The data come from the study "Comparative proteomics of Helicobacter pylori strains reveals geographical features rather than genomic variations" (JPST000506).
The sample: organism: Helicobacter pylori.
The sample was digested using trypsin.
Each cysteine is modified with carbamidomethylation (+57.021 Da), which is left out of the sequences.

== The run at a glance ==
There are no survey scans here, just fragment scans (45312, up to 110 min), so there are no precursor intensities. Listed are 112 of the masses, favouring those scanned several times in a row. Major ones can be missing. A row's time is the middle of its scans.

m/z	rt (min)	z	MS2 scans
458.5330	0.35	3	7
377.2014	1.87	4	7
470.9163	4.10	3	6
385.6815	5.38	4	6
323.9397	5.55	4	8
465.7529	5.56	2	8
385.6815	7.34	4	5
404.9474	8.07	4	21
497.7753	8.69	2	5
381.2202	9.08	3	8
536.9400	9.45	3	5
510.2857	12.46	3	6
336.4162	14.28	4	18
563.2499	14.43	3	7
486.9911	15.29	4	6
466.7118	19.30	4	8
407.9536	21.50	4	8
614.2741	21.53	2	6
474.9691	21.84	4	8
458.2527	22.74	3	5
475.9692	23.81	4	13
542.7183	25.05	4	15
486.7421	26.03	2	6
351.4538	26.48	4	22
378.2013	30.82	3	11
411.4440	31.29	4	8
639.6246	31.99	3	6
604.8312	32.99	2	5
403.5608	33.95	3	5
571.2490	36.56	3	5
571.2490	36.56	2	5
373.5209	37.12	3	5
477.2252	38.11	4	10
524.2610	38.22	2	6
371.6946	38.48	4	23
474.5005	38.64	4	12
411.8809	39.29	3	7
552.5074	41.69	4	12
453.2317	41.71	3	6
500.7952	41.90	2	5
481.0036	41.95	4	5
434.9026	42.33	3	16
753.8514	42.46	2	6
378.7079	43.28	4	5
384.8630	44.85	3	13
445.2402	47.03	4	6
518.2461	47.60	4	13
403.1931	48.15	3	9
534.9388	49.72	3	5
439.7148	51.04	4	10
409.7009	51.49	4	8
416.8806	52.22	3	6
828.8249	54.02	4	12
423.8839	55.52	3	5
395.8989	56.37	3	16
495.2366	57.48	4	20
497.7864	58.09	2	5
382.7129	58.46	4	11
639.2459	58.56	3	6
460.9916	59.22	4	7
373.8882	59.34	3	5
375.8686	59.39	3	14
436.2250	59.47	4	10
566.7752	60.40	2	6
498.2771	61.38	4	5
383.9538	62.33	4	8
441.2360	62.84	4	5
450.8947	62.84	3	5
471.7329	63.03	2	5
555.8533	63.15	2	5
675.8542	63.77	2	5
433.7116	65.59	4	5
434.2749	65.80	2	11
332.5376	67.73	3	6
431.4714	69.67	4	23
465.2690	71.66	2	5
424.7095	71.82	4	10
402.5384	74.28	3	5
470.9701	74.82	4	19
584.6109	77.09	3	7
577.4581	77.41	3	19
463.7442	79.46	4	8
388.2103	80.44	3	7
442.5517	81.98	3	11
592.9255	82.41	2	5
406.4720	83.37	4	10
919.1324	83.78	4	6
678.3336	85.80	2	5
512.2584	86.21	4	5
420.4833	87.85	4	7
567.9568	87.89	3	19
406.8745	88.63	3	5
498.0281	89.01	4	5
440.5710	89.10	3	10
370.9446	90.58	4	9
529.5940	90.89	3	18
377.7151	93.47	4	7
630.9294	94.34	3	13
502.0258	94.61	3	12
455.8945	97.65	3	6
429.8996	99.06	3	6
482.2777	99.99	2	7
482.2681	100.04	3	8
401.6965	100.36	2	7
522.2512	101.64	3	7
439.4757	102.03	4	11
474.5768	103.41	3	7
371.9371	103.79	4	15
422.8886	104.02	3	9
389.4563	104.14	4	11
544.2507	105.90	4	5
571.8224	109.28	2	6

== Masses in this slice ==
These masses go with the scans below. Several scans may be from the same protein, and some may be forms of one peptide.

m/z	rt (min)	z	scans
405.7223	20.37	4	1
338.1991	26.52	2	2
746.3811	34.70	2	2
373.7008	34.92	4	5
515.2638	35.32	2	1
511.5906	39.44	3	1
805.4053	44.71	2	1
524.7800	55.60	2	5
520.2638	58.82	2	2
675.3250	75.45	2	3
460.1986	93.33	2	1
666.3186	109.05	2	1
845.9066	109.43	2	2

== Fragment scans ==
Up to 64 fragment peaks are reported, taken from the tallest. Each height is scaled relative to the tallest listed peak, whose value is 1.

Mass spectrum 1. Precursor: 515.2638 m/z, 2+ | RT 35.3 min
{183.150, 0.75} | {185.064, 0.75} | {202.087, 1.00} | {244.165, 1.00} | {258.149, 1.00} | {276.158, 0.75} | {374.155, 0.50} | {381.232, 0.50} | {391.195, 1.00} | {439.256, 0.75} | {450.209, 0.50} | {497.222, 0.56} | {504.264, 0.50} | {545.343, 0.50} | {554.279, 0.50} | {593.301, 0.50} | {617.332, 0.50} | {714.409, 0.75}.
Likeliest peptide: SNNPLIDEK (0.90)
Source protein: Bifunctional anthranilate synthase component I family protein/class IV aminotransferase (HGK51_01505, A0ABD7CBW2)
What each peak is: 258.149 (y2-H2O), 276.158 (y2), 374.155 (y3-NH3), 439.256 (int(PLID)), 504.264 (y4), 714.409 (y6)

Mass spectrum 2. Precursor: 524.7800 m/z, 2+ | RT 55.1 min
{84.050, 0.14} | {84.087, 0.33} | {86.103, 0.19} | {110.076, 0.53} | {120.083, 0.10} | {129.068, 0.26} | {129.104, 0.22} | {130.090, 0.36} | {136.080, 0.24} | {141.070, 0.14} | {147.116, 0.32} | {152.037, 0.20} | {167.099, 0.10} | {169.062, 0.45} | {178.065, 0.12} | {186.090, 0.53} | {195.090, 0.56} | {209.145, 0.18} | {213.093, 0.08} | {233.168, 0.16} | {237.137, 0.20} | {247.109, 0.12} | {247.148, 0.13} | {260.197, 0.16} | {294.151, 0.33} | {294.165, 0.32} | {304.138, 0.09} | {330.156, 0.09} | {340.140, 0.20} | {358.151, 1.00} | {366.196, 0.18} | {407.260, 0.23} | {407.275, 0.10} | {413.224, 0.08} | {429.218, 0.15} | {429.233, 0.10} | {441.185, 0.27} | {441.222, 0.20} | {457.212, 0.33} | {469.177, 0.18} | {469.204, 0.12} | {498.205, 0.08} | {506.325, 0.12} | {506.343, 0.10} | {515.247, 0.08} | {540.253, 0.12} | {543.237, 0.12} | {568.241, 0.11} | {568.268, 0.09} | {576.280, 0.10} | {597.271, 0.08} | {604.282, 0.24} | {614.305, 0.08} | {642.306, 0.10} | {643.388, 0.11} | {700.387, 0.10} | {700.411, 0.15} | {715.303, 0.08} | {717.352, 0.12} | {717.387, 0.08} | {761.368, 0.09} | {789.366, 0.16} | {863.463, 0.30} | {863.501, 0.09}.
Likeliest peptide: GQYGHVFIK (0.99)
Source protein: Elongation factor G (fusA, P56002)
What each peak is: 120.083 (immonium F), 169.062 (b2-NH3), 186.090 (b2), 260.197 (y2), 358.151 (int(YGH)), 407.260 (y3), 441.222 (int(GHVF)), 506.325 (y4), 543.237 (b5), 614.305 (a6), 642.306 (b6), 643.388 (y5), 700.411 (y6), 761.368 (a7), 789.366 (b7), 863.463 (y7)

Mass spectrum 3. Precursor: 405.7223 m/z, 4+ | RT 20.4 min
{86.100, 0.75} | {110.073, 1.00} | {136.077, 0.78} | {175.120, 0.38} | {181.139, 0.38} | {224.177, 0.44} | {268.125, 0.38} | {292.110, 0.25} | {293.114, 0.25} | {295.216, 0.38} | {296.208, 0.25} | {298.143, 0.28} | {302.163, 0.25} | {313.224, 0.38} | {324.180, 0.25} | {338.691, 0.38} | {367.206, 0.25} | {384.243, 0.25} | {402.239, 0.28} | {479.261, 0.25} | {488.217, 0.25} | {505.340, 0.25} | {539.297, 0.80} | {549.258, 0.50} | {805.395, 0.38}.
Likeliest peptide: KIAPLYEEHHQVR (0.99)
Source protein: Chaperone protein ClpB (C2R72_00315, A0A2T6VYL0)
What each peak is: 110.073 (immonium H), 136.077 (immonium Y), 175.120 (y1), 224.177 (b2-H2O), 293.114 (int(YE)), 295.216 (b3-H2O), 313.224 (b3), 338.691 (y5++), 402.239 (y3), 539.297 (y4), 549.258 (y8++), 805.395 (y6)

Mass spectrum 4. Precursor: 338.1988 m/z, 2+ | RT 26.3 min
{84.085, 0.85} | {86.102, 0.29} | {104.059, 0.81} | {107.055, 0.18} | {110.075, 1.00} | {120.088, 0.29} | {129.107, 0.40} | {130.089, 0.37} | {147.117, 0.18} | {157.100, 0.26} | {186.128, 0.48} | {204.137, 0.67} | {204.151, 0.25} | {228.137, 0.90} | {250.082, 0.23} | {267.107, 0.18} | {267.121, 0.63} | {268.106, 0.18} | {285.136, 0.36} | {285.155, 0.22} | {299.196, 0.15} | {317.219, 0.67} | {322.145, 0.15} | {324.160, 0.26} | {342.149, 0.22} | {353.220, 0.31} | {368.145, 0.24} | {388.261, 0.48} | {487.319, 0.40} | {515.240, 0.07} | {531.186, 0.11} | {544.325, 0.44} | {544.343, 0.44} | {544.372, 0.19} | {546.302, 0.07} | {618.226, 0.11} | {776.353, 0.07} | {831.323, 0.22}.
Likeliest peptide: MGVALGK (0.99)
Source protein: Elongation factor G (fusA, P56002)
What each peak is: 130.089 (y1-NH3), 204.137 (y2), 317.219 (y3), 388.261 (y4), 487.319 (y5), 544.343 (y6)

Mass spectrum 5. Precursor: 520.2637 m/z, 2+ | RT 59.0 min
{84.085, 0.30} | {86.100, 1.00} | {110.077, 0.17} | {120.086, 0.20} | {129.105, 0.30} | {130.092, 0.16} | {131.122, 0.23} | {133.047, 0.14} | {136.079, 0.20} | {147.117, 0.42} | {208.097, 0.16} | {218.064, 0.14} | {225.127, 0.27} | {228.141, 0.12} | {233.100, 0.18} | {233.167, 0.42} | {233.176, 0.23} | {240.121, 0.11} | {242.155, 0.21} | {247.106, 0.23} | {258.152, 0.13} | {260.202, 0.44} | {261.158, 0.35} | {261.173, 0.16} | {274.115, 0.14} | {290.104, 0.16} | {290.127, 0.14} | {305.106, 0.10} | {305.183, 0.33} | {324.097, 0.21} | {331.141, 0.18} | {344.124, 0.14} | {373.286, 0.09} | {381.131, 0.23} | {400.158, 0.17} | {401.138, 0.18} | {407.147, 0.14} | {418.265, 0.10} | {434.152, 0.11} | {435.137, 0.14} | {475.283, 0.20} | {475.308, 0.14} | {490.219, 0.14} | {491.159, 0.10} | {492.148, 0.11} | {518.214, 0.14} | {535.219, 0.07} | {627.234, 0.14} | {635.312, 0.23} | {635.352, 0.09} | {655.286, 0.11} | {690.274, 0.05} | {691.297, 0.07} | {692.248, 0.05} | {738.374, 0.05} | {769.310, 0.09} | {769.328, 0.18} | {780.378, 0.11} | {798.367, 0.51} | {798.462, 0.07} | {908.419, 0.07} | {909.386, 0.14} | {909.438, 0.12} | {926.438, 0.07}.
Likeliest peptide: IQYCGLSAK (0.99)
Source protein: a variant or close relative of Chaperone protein ClpB (C2R72_00315, A0A2T6VYL0)
What each peak is: 225.127 (b2-NH3), 242.155 (b2), 305.183 (y3), 418.265 (y4), 475.283 (y5), 635.312 (y6), 780.378 (y7-H2O), 798.367 (y7), 908.419 (y8-H2O), 926.438 (y8)

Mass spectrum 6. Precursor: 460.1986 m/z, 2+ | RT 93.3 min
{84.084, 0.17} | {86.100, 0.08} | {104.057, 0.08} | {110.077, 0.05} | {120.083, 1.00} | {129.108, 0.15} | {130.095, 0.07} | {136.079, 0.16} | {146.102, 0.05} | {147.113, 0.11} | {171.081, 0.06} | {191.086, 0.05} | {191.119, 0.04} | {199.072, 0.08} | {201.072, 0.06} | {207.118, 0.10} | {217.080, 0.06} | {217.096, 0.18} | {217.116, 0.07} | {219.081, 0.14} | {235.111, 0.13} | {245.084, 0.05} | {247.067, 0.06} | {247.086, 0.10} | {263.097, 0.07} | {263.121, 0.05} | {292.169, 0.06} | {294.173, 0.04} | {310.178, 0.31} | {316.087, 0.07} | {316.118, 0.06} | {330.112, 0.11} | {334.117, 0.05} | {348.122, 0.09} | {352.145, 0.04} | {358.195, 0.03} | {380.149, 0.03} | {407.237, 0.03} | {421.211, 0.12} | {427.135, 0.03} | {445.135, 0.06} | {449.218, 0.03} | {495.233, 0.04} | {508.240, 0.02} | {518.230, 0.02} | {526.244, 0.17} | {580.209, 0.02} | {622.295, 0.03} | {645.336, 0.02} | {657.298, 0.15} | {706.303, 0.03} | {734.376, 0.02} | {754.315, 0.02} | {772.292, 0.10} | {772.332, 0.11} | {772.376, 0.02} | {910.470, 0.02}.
Likeliest peptide: FDMSEYK (0.98)
Source protein: Chaperone protein ClpB (C2R72_00315, A0A2T6VYL0)
What each peak is: 120.083 (immonium F), 136.079 (immonium Y), 147.113 (y1), 191.086 (int(MS-CO)), 201.072 (int(MS-H2O)), 219.081 (int(MS)), 235.111 (a2), 292.169 (y2-H2O), 310.178 (y2), 380.149 (int(SEY)), 421.211 (y3-H2O), 508.240 (y4-H2O), 526.244 (y4), 657.298 (y5), 754.315 (y6-H2O), 772.332 (y6)

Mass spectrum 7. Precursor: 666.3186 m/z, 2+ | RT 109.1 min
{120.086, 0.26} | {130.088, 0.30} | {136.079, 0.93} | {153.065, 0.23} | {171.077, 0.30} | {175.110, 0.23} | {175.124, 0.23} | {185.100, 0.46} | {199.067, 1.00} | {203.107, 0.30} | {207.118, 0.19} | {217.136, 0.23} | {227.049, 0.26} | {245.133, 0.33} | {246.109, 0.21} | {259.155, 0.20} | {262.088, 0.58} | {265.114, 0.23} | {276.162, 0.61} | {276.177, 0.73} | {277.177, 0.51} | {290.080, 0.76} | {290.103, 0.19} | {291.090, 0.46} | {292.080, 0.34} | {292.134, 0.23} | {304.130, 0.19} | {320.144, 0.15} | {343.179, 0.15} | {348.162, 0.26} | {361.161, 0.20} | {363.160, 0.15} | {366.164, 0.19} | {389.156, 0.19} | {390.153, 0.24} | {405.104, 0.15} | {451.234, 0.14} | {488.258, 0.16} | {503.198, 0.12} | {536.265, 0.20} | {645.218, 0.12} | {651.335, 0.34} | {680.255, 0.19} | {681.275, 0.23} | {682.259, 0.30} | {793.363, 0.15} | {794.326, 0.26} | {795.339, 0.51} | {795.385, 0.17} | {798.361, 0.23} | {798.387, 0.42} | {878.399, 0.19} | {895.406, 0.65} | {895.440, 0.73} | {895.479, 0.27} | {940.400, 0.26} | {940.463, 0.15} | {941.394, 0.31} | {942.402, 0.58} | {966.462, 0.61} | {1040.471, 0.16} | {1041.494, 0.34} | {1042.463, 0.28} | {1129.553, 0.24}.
Likeliest peptide: TTYAPFYQNAR (0.99)
Source protein: Bifunctional anthranilate synthase component I family protein/class IV aminotransferase (HGK51_01505, A0ABD7CBW2)
What each peak is: 175.110 (a2), 366.164 (b3), 488.258 (y4), 798.387 (y6), 895.440 (y7), 966.462 (y8), 1129.553 (y9)

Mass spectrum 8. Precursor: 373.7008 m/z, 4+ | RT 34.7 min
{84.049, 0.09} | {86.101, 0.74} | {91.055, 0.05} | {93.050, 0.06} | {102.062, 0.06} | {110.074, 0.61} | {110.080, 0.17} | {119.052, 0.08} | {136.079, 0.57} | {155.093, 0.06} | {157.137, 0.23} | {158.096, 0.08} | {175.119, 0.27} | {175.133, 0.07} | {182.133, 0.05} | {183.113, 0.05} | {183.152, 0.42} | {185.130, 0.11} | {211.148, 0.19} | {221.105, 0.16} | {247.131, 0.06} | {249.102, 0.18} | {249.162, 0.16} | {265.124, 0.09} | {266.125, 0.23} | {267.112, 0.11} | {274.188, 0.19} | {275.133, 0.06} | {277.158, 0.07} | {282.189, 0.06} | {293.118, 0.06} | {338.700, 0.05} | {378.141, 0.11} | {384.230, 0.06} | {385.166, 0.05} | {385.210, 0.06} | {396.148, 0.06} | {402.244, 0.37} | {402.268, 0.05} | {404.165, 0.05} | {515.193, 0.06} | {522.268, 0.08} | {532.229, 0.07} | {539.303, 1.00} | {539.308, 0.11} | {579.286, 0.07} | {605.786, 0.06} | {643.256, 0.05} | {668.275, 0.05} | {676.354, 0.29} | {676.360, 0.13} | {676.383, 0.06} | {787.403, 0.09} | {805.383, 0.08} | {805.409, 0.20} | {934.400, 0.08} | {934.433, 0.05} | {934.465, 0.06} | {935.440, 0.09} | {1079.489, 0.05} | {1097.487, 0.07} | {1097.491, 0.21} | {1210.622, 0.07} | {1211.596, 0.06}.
Likeliest peptide: IAPLYEEHHQVR (0.50); or IAPIYEEHHQVR (0.50)
Source protein: Chaperone protein ClpB (C2R72_00315, A0A2T6VYL0)
What each peak is (first sequence): 110.074 (immonium H), 157.137 (a2), 175.119 (y1), 185.130 (b2), 274.188 (y2), 402.244 (y3), 404.165 (int(EHH)), 522.268 (y4-NH3), 532.229 (int(EHHQ)), 539.303 (y4), 676.360 (y5), 787.403 (y6-H2O), 805.409 (y6), 934.465 (y7), 1079.489 (y8-H2O), 1097.491 (y8)

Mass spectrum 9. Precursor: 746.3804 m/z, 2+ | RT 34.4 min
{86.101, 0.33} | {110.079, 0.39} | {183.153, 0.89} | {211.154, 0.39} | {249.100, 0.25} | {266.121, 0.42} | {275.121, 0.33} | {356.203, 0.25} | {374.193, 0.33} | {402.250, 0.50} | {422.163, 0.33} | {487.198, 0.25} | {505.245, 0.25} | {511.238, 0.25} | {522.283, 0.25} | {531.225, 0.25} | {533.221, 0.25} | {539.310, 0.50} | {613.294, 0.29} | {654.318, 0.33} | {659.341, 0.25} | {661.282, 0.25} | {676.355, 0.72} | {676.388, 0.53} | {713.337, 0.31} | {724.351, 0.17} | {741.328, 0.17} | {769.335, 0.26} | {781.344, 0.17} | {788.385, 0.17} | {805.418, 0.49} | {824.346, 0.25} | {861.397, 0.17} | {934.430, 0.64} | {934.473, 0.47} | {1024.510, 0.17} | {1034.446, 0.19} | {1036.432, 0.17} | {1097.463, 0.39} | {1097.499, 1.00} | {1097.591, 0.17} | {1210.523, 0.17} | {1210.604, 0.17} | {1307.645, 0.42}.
Likeliest peptide: IAPLYEEHHQVR (0.50); or IAPIYEEHHQVR (0.50)
Source protein: Chaperone protein ClpB (C2R72_00315, A0A2T6VYL0)
What each peak is (first sequence): 402.250 (y3), 522.283 (y4-NH3), 539.310 (y4), 654.318 (y10++), 659.341 (b11++), 676.355 (y5), 788.385 (y6-NH3), 805.418 (y6), 934.473 (y7), 1097.499 (y8), 1210.604 (y9), 1307.645 (y10)

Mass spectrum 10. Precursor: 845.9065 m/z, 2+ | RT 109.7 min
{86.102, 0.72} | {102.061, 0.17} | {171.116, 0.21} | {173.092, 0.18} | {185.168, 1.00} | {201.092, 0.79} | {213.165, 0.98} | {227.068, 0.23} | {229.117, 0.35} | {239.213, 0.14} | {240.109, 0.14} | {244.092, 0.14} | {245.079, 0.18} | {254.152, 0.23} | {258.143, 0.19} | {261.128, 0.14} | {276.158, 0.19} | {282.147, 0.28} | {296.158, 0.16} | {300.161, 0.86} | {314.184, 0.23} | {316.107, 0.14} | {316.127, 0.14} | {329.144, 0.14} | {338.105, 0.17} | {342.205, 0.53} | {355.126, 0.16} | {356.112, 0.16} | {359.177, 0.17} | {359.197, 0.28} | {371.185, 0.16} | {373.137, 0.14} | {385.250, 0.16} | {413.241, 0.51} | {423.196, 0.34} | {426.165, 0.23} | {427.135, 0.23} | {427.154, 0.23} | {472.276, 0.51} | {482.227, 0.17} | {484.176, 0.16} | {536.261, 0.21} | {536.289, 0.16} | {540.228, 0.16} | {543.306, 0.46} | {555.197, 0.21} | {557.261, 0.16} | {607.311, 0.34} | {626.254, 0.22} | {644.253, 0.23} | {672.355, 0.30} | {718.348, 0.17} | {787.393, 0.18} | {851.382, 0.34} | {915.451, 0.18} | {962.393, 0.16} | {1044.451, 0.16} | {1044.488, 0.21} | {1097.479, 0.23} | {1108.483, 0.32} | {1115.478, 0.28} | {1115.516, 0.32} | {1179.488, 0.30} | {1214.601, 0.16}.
Likeliest peptide: LVEAVAEQDEALM[Oxidation]EK (0.99)
Source protein: Elongation factor G (fusA, P56002)
What each peak is: 185.168 (a2), 258.143 (y2-H2O), 276.158 (y2), 329.144 (int(AEQ)), 342.205 (b3), 355.126 (int(EQD-H2O)), 359.197 (y3-CH4SO), 373.137 (int(EQD)), 413.241 (b4), 423.196 (y3), 472.276 (y4-CH4SO), 607.311 (y5), 672.355 (y6-CH4SO), 718.348 (y6-H2O), 851.382 (y7), 1044.488 (y9-CH4SO), 1108.483 (y9), 1214.601 (y11-CH4SO)

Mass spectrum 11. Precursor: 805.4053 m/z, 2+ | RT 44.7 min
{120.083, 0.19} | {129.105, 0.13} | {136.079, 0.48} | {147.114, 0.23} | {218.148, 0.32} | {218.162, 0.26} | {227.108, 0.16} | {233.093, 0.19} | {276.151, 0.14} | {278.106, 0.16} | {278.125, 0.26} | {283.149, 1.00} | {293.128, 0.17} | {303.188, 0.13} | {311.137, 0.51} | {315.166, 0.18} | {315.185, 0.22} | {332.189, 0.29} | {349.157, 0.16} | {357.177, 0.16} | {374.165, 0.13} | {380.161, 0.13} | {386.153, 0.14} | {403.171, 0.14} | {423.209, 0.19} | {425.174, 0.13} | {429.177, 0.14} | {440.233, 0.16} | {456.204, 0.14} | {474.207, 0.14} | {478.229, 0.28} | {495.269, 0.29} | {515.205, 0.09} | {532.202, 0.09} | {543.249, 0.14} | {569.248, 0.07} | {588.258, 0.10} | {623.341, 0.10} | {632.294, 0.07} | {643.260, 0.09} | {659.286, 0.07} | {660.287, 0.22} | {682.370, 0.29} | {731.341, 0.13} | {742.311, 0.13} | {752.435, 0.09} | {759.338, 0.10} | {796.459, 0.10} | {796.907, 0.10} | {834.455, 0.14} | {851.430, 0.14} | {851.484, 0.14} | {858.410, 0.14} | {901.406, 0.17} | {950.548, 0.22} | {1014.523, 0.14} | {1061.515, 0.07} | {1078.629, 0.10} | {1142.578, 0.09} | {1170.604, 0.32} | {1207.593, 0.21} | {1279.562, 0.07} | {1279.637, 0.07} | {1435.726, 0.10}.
Likeliest peptide: MDREQVVALQHQR (0.99)
Source protein: NAD(P)H-flavin oxidoreductase (frp, A0A377RLW7)
What each peak is: 357.177 (int(EQV)), 386.153 (b3-NH3), 403.171 (b3), 423.209 (y3-NH3), 440.233 (y3), 643.260 (b5-NH3), 660.287 (b5), 682.370 (y11++), 742.311 (b6-NH3), 759.338 (b6), 796.907 (p-NH3++), 834.455 (y7-NH3), 851.484 (y7), 858.410 (b7), 950.548 (y8), 1078.629 (y9), 1170.604 (b10), 1435.726 (b12)

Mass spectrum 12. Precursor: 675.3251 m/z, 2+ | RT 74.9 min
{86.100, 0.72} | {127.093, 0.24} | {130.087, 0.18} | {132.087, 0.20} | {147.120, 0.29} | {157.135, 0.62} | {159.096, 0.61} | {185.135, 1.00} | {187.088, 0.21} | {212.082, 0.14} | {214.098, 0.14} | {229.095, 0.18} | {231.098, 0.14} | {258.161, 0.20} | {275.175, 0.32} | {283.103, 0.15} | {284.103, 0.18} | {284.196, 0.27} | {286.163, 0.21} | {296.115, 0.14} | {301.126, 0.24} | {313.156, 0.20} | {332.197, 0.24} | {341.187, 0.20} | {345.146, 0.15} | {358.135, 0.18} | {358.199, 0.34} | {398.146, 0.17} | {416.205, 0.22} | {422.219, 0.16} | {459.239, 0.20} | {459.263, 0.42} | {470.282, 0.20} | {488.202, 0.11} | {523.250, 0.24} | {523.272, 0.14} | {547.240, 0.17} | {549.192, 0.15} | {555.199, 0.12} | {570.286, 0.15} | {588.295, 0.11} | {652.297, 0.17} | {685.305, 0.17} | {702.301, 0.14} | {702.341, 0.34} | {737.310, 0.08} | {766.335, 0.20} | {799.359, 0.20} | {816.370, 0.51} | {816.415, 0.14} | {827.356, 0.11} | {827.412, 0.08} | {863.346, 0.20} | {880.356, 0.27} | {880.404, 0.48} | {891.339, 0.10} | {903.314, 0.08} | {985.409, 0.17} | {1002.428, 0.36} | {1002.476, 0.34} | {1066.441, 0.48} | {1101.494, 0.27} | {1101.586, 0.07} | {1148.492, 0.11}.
Likeliest peptide: AIVWNNETM[Oxidation]GAK (0.99)
Source protein: Elongation factor G (fusA, P56002)
What each peak is: 130.087 (y1-NH3), 157.135 (a2), 275.175 (y3), 284.196 (b3), 358.135 (int(NNE)), 470.282 (b4), 523.250 (y5), 588.295 (y6-CH4SO), 652.297 (y6), 702.341 (y7-CH4SO), 766.335 (y7), 827.412 (b7), 863.346 (y8-NH3), 1066.441 (y9), 1148.492 (y10-NH3)

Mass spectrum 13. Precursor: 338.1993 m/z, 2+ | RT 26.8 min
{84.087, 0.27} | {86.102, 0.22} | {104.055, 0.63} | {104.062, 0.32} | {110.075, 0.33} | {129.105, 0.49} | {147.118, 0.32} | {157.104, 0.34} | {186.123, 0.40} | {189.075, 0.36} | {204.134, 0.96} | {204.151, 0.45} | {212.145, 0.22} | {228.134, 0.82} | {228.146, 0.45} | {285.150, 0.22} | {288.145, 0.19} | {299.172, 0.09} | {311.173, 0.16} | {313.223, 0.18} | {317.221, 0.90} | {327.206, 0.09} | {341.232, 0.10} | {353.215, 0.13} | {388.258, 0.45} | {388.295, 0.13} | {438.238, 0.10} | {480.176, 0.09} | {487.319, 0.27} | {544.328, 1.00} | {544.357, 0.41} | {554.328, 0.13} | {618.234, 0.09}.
The same precursor as scan 4. The peaks in common include scan 4's y2, y3, y4 and y5.
Likeliest peptide: MGVALGK (0.95)
Source protein: Elongation factor G (fusA, P56002)
What each peak is: 104.055 (immonium M), 186.123 (y2-H2O), 204.134 (y2), 228.134 (int(GVA)), 317.221 (y3), 388.258 (y4), 487.319 (y5)

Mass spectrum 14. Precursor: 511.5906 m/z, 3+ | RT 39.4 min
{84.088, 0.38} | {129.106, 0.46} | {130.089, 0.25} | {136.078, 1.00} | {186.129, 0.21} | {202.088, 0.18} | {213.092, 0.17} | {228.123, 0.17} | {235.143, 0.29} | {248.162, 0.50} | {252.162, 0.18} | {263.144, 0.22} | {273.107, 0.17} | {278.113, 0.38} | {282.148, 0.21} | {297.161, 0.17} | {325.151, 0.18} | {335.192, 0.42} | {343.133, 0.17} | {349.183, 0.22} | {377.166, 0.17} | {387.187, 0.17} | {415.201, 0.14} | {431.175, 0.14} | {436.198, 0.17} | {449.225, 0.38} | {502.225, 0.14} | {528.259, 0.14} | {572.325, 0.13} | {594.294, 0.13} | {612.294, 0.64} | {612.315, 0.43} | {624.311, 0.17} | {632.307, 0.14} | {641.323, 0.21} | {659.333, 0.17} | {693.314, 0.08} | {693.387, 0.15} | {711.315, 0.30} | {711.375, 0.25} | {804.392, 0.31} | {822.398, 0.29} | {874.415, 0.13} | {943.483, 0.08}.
Likeliest peptide: GKLESGSYVYNSTK (0.90)
Source protein: Elongation factor G (fusA, P56002)
What each peak is: 136.078 (immonium Y), 248.162 (y2), 335.192 (y3), 387.187 (int(LESG)), 594.294 (y5-H2O), 612.294 (y5), 641.323 (b7-H2O), 659.333 (b7), 711.375 (y6), 804.392 (b8-H2O), 822.398 (b8), 874.415 (y7)

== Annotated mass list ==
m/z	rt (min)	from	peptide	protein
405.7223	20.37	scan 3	KIAPLYEEHHQVR	Chaperone protein ClpB (A0A2T6VYL0)
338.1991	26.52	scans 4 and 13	MGVALGK	fusA
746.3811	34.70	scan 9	IAPLYEEHHQVR (I or L uncertain)	Chaperone protein ClpB (A0A2T6VYL0)
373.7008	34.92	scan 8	IAPLYEEHHQVR (I or L uncertain)	Chaperone protein ClpB (A0A2T6VYL0)
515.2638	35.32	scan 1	SNNPLIDEK	Bifunctional anthranilate synthase component I family protein/class IV aminotransferase (A0ABD7CBW2)
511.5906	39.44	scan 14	GKLESGSYVYNSTK	fusA
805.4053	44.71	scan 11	MDREQVVALQHQR	frp
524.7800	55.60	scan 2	GQYGHVFIK	fusA
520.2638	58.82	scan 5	IQYCGLSAK	a variant or close relative of Chaperone protein ClpB (A0A2T6VYL0)
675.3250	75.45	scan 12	AIVWNNETM[Oxidation]GAK	fusA
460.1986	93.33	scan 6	FDMSEYK	Chaperone protein ClpB (A0A2T6VYL0)
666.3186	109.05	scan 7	TTYAPFYQNAR	Bifunctional anthranilate synthase component I family protein/class IV aminotransferase (A0ABD7CBW2)
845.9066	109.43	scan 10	LVEAVAEQDEALM[Oxidation]EK	fusA

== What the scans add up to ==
- Scans 1 and 7: 2 peptides of Bifunctional anthranilate synthase component I family protein/class IV aminotransferase (HGK51_01505, A0ABD7CBW2). These scans cover residues 188-196 and 458-468 of its 559 residues.
- Scans 2, 4, 10, 12, 13 and 14: 5 peptides of Elongation factor G (fusA, P56002). These scans cover residues 183-194, 215-229, 333-346, 423-429 and 504-512 of its 692 residues.
- Scans 3, 5, 6, 8 and 9: 4 peptides of Chaperone protein ClpB (C2R72_00315, A0A2T6VYL0) or of its close relatives.